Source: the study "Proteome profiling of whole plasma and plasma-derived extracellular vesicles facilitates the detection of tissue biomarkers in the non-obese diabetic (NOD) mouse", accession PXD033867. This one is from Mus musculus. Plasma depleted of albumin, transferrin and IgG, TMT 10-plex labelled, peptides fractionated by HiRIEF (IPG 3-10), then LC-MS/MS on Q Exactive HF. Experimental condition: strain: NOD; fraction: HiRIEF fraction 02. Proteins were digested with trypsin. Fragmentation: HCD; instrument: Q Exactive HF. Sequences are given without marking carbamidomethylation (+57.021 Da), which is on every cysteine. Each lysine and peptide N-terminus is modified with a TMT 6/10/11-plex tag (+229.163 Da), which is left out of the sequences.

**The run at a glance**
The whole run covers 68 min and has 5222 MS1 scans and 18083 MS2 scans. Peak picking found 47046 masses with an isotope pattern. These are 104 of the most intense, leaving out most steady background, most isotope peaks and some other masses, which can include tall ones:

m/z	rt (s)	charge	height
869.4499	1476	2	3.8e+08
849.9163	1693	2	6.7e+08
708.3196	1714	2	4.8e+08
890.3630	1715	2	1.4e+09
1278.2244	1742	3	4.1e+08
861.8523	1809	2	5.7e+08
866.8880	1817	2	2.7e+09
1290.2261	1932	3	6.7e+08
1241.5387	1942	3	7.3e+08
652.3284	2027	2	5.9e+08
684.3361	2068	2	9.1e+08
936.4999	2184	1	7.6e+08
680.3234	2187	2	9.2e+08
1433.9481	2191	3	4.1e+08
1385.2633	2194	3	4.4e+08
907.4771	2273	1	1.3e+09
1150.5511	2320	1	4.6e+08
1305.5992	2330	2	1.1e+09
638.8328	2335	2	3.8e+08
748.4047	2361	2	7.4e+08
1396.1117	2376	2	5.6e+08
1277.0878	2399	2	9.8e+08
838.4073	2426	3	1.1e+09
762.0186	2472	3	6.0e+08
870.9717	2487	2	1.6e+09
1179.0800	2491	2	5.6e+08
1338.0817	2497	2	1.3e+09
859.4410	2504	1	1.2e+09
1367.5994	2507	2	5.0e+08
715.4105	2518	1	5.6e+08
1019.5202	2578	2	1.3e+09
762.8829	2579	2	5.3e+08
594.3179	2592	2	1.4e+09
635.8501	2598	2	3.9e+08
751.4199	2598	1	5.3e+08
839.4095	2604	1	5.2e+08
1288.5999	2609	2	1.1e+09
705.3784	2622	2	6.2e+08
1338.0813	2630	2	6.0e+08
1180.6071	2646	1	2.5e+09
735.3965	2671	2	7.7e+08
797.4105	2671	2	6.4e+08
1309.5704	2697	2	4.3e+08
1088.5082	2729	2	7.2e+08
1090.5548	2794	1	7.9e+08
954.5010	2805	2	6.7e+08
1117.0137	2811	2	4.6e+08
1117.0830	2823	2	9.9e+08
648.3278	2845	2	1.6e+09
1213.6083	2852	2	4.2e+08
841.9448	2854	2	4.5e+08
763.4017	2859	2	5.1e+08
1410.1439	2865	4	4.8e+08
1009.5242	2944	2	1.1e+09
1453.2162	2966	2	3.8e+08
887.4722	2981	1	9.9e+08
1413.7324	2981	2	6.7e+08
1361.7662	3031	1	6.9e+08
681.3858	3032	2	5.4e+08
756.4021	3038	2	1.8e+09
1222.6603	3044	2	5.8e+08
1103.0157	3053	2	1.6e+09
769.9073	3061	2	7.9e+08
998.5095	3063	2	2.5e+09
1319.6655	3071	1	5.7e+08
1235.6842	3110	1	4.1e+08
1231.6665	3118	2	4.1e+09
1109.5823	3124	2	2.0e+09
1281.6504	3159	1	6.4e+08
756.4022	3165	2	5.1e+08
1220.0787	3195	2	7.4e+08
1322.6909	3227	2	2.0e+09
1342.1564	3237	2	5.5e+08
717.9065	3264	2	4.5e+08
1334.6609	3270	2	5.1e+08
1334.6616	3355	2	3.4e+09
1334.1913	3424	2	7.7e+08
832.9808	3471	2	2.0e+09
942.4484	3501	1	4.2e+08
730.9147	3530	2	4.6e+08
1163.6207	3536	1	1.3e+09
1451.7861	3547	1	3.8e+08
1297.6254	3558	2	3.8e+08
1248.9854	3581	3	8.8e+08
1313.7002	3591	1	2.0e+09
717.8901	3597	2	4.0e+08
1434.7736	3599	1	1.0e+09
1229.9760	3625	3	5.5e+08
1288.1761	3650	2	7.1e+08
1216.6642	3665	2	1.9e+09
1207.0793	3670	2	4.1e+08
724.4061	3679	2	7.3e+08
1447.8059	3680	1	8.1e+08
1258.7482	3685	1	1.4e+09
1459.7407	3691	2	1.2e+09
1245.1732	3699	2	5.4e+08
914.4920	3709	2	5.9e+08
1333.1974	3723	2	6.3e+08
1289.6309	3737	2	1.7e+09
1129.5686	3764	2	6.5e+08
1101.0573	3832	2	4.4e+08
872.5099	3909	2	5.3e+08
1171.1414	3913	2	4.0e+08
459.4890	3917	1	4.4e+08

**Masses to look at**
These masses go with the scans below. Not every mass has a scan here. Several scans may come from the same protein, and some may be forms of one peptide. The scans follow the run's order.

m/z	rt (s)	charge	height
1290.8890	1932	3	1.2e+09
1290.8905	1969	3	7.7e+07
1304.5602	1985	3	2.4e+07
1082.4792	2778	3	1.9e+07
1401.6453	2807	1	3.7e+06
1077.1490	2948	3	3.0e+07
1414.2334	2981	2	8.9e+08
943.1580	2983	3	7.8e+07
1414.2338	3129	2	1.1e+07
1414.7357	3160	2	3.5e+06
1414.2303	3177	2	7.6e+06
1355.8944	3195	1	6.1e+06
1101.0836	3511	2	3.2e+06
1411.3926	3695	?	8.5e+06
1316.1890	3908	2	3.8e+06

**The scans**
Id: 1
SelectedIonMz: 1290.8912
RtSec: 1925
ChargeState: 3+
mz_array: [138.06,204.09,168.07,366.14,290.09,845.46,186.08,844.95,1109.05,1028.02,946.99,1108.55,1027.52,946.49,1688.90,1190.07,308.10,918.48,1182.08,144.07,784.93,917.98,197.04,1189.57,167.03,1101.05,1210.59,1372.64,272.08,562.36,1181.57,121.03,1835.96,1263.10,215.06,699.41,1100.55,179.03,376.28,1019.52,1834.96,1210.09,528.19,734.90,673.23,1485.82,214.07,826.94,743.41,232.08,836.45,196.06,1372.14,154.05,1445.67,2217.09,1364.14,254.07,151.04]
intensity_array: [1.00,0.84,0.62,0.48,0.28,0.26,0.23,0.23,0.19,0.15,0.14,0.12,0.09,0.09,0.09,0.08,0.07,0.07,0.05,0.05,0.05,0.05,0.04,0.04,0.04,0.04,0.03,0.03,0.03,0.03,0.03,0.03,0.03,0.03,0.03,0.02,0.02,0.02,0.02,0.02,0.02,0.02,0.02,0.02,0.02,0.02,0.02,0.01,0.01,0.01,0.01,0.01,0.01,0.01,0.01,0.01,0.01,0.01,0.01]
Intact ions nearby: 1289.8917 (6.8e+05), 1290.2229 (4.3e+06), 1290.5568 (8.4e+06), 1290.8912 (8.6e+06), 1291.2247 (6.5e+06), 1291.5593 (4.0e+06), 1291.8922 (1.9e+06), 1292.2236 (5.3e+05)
Proposed peptides:
* EN[+2382.8202]NSIHWK with an M+2 precursor, probability 0.90
Source protein: Murinoglobulin-1 (Mug1, P28665)
Fragment annotation:
138.06	HexNAc fragment
144.07	HexNAc fragment
168.07	HexNAc-2H2O
186.08	HexNAc-H2O
204.09	HexNAc
290.09	NeuGc-H2O
308.10	NeuGc
366.14	HexHexNAc
376.28	y1
528.19	Hex2HexNAc
562.36	y2
699.41	y3
743.41	Y0^2+
844.95	Y1^2+
845.46	Y1^2+ iso1
917.98	Y1+Fuc^2+
918.48	Y1+Fuc^2+ iso1
946.49	Y2^2+
946.99	Y2^2+ iso1
1019.52	Y2+Fuc^2+
1027.52	Y3^2+
1028.02	Y3^2+ iso1
1108.55	Y4^2+
1109.05	Y4^2+ iso1
1189.57	Y5^2+
1190.07	Y5^2+ iso1
1485.82	Y0
1688.90	Y1
1834.96	Y1+Fuc
1835.96	Y1+Fuc iso1

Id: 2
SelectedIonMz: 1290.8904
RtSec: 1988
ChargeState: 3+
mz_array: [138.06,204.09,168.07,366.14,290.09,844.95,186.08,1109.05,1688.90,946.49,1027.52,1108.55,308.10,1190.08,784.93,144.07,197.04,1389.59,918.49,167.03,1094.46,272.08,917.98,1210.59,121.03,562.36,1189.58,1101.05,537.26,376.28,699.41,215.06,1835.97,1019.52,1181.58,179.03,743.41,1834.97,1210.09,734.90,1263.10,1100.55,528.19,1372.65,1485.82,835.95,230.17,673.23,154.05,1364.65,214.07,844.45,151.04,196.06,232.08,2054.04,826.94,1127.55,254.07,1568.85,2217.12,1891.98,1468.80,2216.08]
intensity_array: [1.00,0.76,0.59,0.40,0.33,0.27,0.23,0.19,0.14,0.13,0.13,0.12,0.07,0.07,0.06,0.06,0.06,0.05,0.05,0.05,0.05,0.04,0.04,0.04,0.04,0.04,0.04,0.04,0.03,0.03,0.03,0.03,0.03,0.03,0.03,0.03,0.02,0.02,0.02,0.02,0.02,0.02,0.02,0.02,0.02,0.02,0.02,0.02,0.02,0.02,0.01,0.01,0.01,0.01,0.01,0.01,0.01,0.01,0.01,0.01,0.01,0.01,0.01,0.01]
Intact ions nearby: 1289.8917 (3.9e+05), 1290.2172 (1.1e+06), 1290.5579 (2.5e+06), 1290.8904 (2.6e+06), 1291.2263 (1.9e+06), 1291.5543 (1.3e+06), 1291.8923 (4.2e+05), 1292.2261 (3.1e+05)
Proposed peptides:
* EN[+2382.8202]NSIHWK with an M+2 precursor, probability 0.90
Source protein: Murinoglobulin-1 (Mug1, P28665)
Fragment annotation:
138.06	HexNAc fragment
144.07	HexNAc fragment
168.07	HexNAc-2H2O
186.08	HexNAc-H2O
204.09	HexNAc
230.17	cleaved tag
290.09	NeuGc-H2O
308.10	NeuGc
366.14	HexHexNAc
376.28	y1
528.19	Hex2HexNAc
562.36	y2
699.41	y3
743.41	Y0^2+
844.95	Y1^2+
917.98	Y1+Fuc^2+
918.49	Y1+Fuc^2+ iso1
946.49	Y2^2+
1019.52	Y2+Fuc^2+
1027.52	Y3^2+
1108.55	Y4^2+
1109.05	Y4^2+ iso1
1189.58	Y5^2+
1190.08	Y5^2+ iso1
1485.82	Y0
1688.90	Y1
1834.97	Y1+Fuc
1835.97	Y1+Fuc iso1
1891.98	Y2
2054.04	Y3
2216.08	Y4

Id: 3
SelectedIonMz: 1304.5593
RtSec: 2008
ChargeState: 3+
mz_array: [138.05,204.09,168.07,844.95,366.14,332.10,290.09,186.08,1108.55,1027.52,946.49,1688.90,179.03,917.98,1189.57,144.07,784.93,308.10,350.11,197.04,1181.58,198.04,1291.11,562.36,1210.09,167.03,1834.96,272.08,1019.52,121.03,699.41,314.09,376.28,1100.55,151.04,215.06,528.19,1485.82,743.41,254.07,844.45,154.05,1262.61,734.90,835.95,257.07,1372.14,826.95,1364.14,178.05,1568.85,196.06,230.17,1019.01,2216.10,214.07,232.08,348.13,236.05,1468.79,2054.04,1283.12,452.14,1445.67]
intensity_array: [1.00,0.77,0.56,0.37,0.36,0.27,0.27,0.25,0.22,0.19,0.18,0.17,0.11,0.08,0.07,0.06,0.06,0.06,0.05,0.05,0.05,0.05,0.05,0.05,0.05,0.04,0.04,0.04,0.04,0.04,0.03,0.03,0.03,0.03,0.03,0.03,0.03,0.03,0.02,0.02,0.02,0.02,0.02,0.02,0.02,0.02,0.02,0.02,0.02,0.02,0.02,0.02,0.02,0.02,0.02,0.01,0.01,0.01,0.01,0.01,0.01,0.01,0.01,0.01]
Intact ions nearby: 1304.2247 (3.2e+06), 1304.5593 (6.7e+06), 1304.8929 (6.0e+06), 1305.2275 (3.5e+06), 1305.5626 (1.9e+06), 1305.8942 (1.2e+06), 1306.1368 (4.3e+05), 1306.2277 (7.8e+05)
Proposed peptides:
* EN[+2423.8467]NSIHWK with an M+2 precursor, probability 0.90
Source protein: Murinoglobulin-1 (Mug1, P28665)
Fragment annotation:
138.05	HexNAc fragment
144.07	HexNAc fragment
168.07	HexNAc-2H2O
186.08	HexNAc-H2O
204.09	HexNAc
230.17	cleaved tag
290.09	NeuGc-H2O
308.10	NeuGc
366.14	HexHexNAc
376.28	y1
528.19	Hex2HexNAc
562.36	y2
699.41	y3
743.41	Y0^2+
844.95	Y1^2+
917.98	Y1+Fuc^2+
946.49	Y2^2+
1019.52	Y2+Fuc^2+
1027.52	Y3^2+
1108.55	Y4^2+
1189.57	Y5^2+
1485.82	Y0
1688.90	Y1
1834.96	Y1+Fuc
2054.04	Y3
2216.10	Y4

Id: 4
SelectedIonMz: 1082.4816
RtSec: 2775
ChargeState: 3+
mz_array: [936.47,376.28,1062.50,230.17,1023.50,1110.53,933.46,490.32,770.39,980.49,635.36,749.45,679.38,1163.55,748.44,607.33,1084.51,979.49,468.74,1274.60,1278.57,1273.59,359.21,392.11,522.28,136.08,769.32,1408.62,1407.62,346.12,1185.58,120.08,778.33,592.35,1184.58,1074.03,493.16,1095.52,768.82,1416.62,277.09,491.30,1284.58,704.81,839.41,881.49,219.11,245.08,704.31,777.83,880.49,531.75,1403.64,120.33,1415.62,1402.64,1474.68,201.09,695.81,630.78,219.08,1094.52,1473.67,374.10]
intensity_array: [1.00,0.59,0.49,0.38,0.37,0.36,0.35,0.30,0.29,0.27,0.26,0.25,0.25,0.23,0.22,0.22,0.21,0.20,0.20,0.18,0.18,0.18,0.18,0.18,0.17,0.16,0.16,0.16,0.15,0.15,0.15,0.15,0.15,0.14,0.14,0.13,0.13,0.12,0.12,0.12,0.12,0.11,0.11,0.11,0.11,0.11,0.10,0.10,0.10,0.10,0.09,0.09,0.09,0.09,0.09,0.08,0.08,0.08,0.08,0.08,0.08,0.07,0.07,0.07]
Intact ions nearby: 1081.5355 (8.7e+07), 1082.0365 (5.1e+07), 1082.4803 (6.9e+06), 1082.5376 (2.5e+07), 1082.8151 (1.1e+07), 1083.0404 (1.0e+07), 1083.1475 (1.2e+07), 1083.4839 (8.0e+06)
Proposed peptides:
* VYDYYETDEM[+15.9949]AFAEYSSPCSTDK, probability 0.99
Source protein: Murinoglobulin-1 (Mug1, P28665)
Fragment annotation:
120.08	immonium F
136.08	immonium Y
201.09	AE internal
219.08	M[+15.9949]A internal
219.11	AF internal
230.17	cleaved tag
245.08	DE internal
277.09	EM[+15.9949] internal
346.12	ETD internal
374.10	DEM[+15.9949]-18 internal
376.28	y1
392.11	DEM[+15.9949] internal
468.74	y6^2+
491.30	y2
493.16	TDEM[+15.9949] internal
592.35	y3
607.33	b3
679.38	y4
770.39	b4
839.41	y5
933.46	b5
936.47	y6
1023.50	y7
1062.50	b6
1110.53	y8
1163.55	b7
1273.59	y9
1274.60	y9 iso1
1278.57	b8
1402.64	y10
1403.64	y10 iso1
1407.62	b9
1408.62	b9 iso1
1473.67	y11
1474.68	y11 iso1

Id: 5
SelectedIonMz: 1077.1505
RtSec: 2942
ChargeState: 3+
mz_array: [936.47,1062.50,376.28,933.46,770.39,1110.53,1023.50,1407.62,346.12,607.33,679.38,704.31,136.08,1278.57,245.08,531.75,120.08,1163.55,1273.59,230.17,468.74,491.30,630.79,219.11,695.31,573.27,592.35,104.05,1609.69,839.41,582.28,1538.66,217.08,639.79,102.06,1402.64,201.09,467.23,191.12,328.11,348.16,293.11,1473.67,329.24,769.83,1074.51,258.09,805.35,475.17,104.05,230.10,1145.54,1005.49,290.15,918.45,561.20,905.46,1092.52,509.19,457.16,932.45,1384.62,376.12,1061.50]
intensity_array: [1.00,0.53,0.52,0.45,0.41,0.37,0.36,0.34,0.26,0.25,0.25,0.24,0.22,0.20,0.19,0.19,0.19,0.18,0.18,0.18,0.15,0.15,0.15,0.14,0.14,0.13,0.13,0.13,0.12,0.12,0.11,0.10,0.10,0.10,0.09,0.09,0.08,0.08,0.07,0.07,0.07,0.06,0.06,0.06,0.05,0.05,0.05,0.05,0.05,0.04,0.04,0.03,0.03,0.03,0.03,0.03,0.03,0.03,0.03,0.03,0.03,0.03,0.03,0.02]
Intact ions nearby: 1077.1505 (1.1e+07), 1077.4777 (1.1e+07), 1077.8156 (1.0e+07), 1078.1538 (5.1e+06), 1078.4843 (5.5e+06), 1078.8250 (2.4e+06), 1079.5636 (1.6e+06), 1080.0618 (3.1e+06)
Relative to scan 4, this peptide measures about 15.99 Da lighter. Recurring here: scan 4's y5, y6, y6^2+, y7, y8, y9, y10 and y11.
Proposed peptides:
* VYDYYETDEMAFAEYSSPCSTDK, probability 0.99
Source protein: Murinoglobulin-1 (Mug1, P28665)
Fragment annotation:
102.06	immonium E
104.05	immonium M
120.08	immonium F
136.08	immonium Y
191.12	AF-28 internal
201.09	AE internal
217.08	TD internal
219.11	AF internal
230.10	PC-28 internal
230.17	cleaved tag
245.08	DE internal
258.09	PC internal
290.15	AFA internal
293.11	YE internal
328.11	ETD-18 internal
329.24	b1
346.12	ETD internal
348.16	FAE internal
376.12	DEM internal
376.28	y1
468.74	y6^2+
475.17	ETDE internal
491.30	y2
509.19	YETD internal
561.20	PCSTD internal
592.35	y3
607.33	b3
679.38	y4
770.39	b4
839.41	y5
905.46	a5
918.45	y6-18
933.46	b5
936.47	y6
1005.49	y7-18
1023.50	y7
1062.50	b6
1092.52	y8-18
1110.53	y8
1145.54	b7-18
1163.55	b7
1273.59	y9
1278.57	b8
1384.62	y10-18
1402.64	y10
1407.62	b9
1473.67	y11
1538.66	b10
1609.69	b11

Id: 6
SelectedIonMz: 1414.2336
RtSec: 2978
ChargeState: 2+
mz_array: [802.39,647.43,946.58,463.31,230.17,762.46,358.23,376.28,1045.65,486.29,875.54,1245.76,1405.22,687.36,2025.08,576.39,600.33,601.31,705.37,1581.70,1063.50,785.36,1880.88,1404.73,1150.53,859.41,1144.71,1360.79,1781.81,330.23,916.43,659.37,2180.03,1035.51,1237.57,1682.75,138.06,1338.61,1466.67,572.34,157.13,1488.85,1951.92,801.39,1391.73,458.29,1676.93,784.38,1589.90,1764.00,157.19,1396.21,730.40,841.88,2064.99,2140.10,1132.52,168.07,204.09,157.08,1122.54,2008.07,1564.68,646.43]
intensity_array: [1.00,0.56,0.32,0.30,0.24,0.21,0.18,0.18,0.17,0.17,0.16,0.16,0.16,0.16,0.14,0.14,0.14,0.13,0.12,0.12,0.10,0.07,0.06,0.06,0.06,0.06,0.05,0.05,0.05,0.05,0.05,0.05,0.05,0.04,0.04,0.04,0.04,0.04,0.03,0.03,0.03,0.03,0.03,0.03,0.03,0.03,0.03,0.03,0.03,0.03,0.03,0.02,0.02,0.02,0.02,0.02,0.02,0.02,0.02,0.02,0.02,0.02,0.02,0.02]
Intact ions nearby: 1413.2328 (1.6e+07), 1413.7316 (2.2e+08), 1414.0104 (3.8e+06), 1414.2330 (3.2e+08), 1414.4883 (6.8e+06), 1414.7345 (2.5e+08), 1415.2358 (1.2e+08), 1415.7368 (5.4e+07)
Proposed peptides:
* QQN[+0.9840]SNGGFSSTQDTVVALDALSK with an M+1 precursor, probability 0.90
Source protein: Murinoglobulin-1 (Mug1, P28665) (or a close relative)
Fragment annotation:
230.17	cleaved tag
330.23	a1
358.23	b1
376.28	y1
458.29	a2
463.31	y2
486.29	b2
576.39	y3
601.31	b3
647.43	y4
762.46	y5
784.38	b5-18
785.36	b5-17
802.39	b5
859.41	b6
875.54	y6
916.43	b7
946.58	y7
1035.51	a8
1045.65	y8
1063.50	b8
1122.54	a9
1132.52	b9-18
1144.71	y9
1150.53	b9
1237.57	b10
1245.76	y10
1338.61	b11
1360.79	y11
1404.73	precursor-18^2+
1405.22	precursor-17^2+
1466.67	b12
1488.85	y12
1564.68	b13-17
1581.70	b13
1589.90	y13
1676.93	y14
1682.75	b14
1781.81	b15
1880.88	b16
1951.92	b17
2025.08	y18
2064.99	b18
2180.03	b19

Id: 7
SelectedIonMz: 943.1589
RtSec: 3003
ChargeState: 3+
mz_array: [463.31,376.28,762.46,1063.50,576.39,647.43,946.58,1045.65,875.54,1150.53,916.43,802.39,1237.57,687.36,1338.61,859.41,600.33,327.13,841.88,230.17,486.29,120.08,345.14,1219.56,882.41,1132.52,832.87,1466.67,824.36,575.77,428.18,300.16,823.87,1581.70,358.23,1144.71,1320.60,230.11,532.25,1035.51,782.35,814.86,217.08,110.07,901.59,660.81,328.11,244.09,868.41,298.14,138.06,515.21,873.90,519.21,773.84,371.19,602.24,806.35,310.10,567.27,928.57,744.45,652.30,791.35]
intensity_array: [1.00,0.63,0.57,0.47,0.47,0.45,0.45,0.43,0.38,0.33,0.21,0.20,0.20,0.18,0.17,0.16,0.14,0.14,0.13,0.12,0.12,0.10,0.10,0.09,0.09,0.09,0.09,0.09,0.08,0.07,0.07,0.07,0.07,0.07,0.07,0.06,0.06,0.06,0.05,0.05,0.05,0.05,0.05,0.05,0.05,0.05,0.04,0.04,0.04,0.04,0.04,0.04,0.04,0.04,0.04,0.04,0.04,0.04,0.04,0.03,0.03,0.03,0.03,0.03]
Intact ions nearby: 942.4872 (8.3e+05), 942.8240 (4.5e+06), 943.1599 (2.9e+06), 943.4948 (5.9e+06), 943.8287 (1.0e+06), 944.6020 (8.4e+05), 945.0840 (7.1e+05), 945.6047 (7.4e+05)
Proposed peptides:
* QQNSN[+0.9840]GGFSSTQDTVVALDALSK with an M+1 precursor, probability 0.90
Source protein: Murinoglobulin-1 (Mug1, P28665) (or a close relative)
Fragment annotation:
120.08	immonium F
217.08	DT internal
230.11	TQ internal
230.17	cleaved tag
244.09	QD internal
300.16	ALD internal
327.13	TQD-18 internal
345.14	TQD internal
358.23	b1
371.19	ALDA internal
376.28	y1
463.31	y2
486.29	b2
576.39	y3
600.33	b3
647.43	y4
687.36	b4
744.45	y5-18
762.46	y5
802.39	b5
859.41	b6
875.54	y6
916.43	b7
928.57	y7-18
946.58	y7
1035.51	a8
1045.65	y8
1063.50	b8
1132.52	b9-18
1144.71	y9
1150.53	b9
1219.56	b10-18
1237.57	b10
1320.60	b11-18
1338.61	b11
1466.67	b12
1581.70	b13

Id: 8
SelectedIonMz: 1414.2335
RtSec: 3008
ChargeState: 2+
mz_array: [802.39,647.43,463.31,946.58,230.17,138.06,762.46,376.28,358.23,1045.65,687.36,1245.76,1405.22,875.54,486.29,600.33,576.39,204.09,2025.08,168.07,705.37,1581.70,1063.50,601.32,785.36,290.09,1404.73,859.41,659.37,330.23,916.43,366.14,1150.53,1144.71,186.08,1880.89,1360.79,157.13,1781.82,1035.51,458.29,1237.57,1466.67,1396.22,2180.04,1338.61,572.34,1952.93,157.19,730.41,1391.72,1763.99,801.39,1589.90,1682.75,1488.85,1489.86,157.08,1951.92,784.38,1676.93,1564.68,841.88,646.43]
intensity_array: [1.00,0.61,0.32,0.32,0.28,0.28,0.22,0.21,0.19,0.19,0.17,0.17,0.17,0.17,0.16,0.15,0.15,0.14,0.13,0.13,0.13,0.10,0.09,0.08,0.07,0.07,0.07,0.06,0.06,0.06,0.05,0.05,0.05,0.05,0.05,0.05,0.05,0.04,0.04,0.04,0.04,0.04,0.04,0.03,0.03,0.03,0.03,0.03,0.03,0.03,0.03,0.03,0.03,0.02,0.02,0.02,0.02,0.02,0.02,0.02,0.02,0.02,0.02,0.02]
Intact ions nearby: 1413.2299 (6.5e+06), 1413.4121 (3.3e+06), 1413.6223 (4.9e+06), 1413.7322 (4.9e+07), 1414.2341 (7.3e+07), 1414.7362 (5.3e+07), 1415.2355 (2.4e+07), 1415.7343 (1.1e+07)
Proposed peptides:
* QQN[+0.9840]SNGGFSSTQDTVVALDALSK with an M+1 precursor, probability 0.90
Source protein: Murinoglobulin-1 (Mug1, P28665) (or a close relative)
Fragment annotation:
230.17	cleaved tag
330.23	a1
358.23	b1
376.28	y1
458.29	a2
463.31	y2
486.29	b2
576.39	y3
601.32	b3
647.43	y4
762.46	y5
784.38	b5-18
785.36	b5-17
802.39	b5
859.41	b6
875.54	y6
916.43	b7
946.58	y7
1035.51	a8
1045.65	y8
1063.50	b8
1144.71	y9
1150.53	b9
1237.57	b10
1245.76	y10
1338.61	b11
1360.79	y11
1404.73	precursor-18^2+
1405.22	precursor-17^2+
1466.67	b12
1488.85	y12
1489.86	y12 iso1
1564.68	b13-17
1581.70	b13
1589.90	y13
1676.93	y14
1682.75	b14
1781.82	b15
1880.89	b16
1951.92	b17
1952.93	b17 iso1
2025.08	y18
2180.04	b19

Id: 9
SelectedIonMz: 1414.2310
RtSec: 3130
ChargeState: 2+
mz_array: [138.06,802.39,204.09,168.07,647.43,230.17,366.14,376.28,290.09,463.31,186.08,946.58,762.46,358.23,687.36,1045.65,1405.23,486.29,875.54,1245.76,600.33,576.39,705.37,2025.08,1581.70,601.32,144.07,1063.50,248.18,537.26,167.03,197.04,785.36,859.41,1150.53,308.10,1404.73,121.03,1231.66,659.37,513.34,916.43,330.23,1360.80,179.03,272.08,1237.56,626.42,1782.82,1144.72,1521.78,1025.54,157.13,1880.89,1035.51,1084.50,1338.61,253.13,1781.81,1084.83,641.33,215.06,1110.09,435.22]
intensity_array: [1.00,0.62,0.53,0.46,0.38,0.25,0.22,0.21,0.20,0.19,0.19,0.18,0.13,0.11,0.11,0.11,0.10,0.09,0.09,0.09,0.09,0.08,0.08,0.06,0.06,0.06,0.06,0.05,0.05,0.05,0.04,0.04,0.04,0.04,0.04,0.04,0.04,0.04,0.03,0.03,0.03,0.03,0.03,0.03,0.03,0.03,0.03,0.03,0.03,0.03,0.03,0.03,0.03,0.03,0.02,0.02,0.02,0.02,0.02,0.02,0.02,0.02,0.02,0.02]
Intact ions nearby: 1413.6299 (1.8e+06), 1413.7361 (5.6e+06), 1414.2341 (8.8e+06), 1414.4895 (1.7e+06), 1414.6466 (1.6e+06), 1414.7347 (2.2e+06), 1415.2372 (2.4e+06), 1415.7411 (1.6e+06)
Proposed peptides:
* QQNSN[+0.9840]GGFSSTQDTVVALDALSK with an M+1 precursor, probability 0.90
Source protein: Murinoglobulin-1 (Mug1, P28665) (or a close relative)
Fragment annotation:
230.17	cleaved tag
330.23	a1
358.23	b1
376.28	y1
463.31	y2
486.29	b2
576.39	y3
600.33	b3
647.43	y4
659.37	a4
687.36	b4
762.46	y5
785.36	b5-17
802.39	b5
859.41	b6
875.54	y6
916.43	b7
946.58	y7
1035.51	a8
1045.65	y8
1063.50	b8
1144.72	y9
1150.53	b9
1237.56	b10
1245.76	y10
1338.61	b11
1360.80	y11
1404.73	precursor-18^2+
1405.23	precursor-17^2+
1581.70	b13
1781.81	b15
1782.82	b15 iso1
1880.89	b16
2025.08	y18

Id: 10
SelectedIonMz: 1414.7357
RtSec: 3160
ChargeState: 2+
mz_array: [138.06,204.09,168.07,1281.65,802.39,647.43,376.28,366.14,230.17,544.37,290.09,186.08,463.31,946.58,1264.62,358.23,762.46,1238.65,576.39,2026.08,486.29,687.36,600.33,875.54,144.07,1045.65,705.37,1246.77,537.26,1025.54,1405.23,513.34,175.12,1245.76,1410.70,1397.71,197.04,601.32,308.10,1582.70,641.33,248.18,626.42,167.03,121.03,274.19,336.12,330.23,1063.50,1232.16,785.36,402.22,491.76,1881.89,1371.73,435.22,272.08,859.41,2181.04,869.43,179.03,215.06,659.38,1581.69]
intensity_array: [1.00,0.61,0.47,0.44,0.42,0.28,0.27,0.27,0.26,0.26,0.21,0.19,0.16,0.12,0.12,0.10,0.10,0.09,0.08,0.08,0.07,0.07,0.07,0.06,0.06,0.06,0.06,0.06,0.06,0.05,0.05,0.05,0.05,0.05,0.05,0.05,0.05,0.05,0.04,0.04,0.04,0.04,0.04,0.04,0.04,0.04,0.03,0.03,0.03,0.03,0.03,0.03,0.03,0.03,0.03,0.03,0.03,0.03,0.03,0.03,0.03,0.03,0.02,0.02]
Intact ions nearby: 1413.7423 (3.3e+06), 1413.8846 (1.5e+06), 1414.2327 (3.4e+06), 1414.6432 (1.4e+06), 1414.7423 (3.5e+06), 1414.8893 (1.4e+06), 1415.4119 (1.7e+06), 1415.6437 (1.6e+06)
Proposed peptides:
* QQNSN[+0.9840]GGFSSTQDTVVALDALSK with an M+2 precursor, probability 0.90
Source protein: Murinoglobulin-1 (Mug1, P28665) (or a close relative)
Fragment annotation:
230.17	cleaved tag
330.23	a1
358.23	b1
376.28	y1
463.31	y2
486.29	b2
576.39	y3
600.33	b3
647.43	y4
687.36	b4
762.46	y5
785.36	b5-17
802.39	b5
859.41	b6
875.54	y6
946.58	y7
1045.65	y8
1063.50	b8
1245.76	y10
1246.77	y10 iso1
1405.23	precursor-17^2+
1581.69	b13
1582.70	b13 iso1

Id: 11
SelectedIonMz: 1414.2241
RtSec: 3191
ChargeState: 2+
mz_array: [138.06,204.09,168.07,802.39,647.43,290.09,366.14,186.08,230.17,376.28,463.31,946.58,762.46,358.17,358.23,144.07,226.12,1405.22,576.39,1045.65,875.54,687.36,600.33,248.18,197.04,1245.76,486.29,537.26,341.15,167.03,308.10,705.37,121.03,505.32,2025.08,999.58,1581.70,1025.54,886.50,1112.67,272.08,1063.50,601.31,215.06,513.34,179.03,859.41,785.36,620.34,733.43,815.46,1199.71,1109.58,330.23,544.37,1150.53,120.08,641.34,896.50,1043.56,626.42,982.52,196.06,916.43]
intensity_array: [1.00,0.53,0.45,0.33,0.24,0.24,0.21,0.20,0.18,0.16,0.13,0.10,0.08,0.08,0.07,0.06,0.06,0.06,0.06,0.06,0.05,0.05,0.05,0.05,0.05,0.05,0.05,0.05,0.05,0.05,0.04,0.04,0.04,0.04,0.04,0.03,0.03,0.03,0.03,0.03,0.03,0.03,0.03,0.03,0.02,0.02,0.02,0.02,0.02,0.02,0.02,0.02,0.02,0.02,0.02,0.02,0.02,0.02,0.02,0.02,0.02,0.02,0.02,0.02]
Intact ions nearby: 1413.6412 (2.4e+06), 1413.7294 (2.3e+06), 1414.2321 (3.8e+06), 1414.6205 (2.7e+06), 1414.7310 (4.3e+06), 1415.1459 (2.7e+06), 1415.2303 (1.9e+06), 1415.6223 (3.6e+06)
Proposed peptides:
* QQNSN[+0.9840]GGFSSTQDTVVALDALSK with an M+1 precursor, probability 0.85
* QQNSN[+0.9840]GGFSSTQ[+0.9840]DTVVALDALSK, probability 0.05
Source protein: Murinoglobulin-1 (Mug1, P28665) (or a close relative)
Fragment annotation under the best match:
120.08	immonium F
230.17	cleaved tag
330.23	a1
358.23	b1
376.28	y1
463.31	y2
486.29	b2
576.39	y3
600.33	b3
647.43	y4
687.36	b4
762.46	y5
785.36	b5-17
802.39	b5
859.41	b6
875.54	y6
916.43	b7
946.58	y7
1045.65	y8
1063.50	b8
1150.53	b9
1245.76	y10
1405.22	precursor-17^2+
1581.70	b13
2025.08	y18

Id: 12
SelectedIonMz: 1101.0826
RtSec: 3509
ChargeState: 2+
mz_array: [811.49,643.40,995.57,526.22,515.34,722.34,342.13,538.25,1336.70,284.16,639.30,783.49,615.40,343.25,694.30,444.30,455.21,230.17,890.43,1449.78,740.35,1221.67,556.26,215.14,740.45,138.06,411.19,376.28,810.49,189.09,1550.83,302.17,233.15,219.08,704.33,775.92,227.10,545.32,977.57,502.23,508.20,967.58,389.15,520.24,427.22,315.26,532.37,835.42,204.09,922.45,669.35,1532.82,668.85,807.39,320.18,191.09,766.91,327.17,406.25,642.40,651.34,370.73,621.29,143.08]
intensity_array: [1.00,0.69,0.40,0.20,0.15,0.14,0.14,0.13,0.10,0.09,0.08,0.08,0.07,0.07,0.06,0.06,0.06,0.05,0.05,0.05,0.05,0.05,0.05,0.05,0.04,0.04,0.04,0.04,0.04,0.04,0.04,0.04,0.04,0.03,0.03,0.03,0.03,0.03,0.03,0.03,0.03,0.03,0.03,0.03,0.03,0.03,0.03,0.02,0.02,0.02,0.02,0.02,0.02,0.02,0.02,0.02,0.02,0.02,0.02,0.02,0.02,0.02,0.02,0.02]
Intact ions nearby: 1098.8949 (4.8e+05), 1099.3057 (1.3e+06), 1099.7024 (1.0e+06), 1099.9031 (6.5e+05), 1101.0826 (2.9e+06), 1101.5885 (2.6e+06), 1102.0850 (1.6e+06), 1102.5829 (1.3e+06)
Proposed peptides:
* LTAQPAPSPEDLTLSMSTI, probability 0.99
Source protein: Murinoglobulin-1 (Mug1, P28665)
Fragment annotation:
189.09	ST internal
191.09	SM-28 internal
215.14	y2-18
219.08	SM internal
227.10	PE internal
230.17	cleaved tag
233.15	y2
302.17	y3-18
315.26	a1
320.18	y3
342.13	PED internal
343.25	b1
411.19	PSPE internal
444.30	b2
455.21	PEDL internal
515.34	b3
520.24	y5-18
526.22	PSPED internal
538.25	y5
556.26	PEDLT internal
615.40	a4
639.30	PSPEDL internal
643.40	b4
651.34	y6
669.35	PEDLTL internal
740.45	b5
783.49	a6
811.49	b6
967.58	a8
977.57	b8-18
995.57	b8
1221.67	b10
1336.70	b11
1449.78	b12
1532.82	b13-18
1550.83	b13

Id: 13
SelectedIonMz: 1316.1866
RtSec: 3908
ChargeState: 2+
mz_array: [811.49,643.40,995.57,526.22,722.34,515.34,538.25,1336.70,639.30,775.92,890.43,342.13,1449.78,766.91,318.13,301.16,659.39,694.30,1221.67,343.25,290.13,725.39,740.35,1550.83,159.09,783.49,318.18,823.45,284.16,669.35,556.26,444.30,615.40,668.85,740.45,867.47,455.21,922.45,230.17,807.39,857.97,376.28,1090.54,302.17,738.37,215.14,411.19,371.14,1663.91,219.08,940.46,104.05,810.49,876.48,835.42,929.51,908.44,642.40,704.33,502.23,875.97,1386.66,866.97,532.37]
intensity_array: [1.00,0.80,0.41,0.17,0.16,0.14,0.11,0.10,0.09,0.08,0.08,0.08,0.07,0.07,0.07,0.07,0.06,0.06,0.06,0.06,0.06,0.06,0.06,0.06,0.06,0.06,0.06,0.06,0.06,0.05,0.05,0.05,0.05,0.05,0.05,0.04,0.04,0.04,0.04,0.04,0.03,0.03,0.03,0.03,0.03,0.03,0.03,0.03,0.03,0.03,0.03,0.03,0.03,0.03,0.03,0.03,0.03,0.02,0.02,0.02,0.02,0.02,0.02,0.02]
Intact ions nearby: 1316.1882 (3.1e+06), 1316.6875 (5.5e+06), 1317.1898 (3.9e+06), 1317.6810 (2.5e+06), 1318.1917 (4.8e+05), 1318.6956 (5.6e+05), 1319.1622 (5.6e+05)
Compared with scan 12, this peptide measures about 430.21 Da heavier. Shared peaks include scan 12's b4, b5, b6, b8, b10, b11, b12 and b13.
Proposed peptides:
* LTAQPAPSPEDLTLSMSTIMWL, probability 0.99
Source protein: Murinoglobulin-1 (Mug1, P28665)
Fragment annotation:
104.05	immonium M
159.09	immonium W
215.14	LT internal
219.08	SM internal
230.17	cleaved tag
284.16	TLS-18 internal
290.13	MW-28 internal
302.17	TLS internal
318.13	MW internal
318.18	y2
342.13	PED internal
343.25	b1
411.19	PSPE internal
444.30	b2
455.21	PEDL internal
515.34	b3
526.22	PSPED internal
556.26	PEDLT internal
615.40	a4
639.30	PSPEDL internal
643.40	b4
740.45	b5
783.49	a6
811.49	b6
995.57	b8
1221.67	b10
1336.70	b11
1449.78	b12
1550.83	b13
1663.91	b14

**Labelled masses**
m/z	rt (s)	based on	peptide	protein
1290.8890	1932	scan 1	EN[+2382.8202]NSIHWK with an M+2 precursor	Mug1
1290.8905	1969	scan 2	EN[+2382.8202]NSIHWK with an M+2 precursor	Mug1
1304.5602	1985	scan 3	EN[+2423.8467]NSIHWK with an M+2 precursor	Mug1
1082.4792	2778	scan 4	VYDYYETDEM[+15.9949]AFAEYSSPCSTDK	Mug1
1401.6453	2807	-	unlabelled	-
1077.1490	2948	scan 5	VYDYYETDEMAFAEYSSPCSTDK	Mug1
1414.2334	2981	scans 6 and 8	QQN[+0.9840]SNGGFSSTQDTVVALDALSK with an M+1 precursor	Mug1 (or a close relative)
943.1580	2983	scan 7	QQNSN[+0.9840]GGFSSTQDTVVALDALSK with an M+1 precursor	Mug1 (or a close relative)
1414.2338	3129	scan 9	QQNSN[+0.9840]GGFSSTQDTVVALDALSK with an M+1 precursor	Mug1 (or a close relative)
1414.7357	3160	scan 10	QQNSN[+0.9840]GGFSSTQDTVVALDALSK with an M+2 precursor	Mug1 (or a close relative)
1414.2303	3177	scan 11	QQNSN[+0.9840]GGFSSTQDTVVALDALSK with an M+1 precursor	Mug1 (or a close relative)
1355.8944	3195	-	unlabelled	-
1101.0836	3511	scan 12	LTAQPAPSPEDLTLSMSTI	Mug1
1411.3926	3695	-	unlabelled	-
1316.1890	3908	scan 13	LTAQPAPSPEDLTLSMSTIMWL	Mug1

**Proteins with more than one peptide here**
- Scans 1, 2, 3, 4, 5, 6, 7, 8, 9, 10, 11, 12 and 13: 5 peptides of Murinoglobulin-1 (Mug1, P28665). These scans cover residues 1179-1186, 1219-1240, 1243-1265 and 1451-1473 of its 1476 residues. 1 of the peptides could also come from a close relative.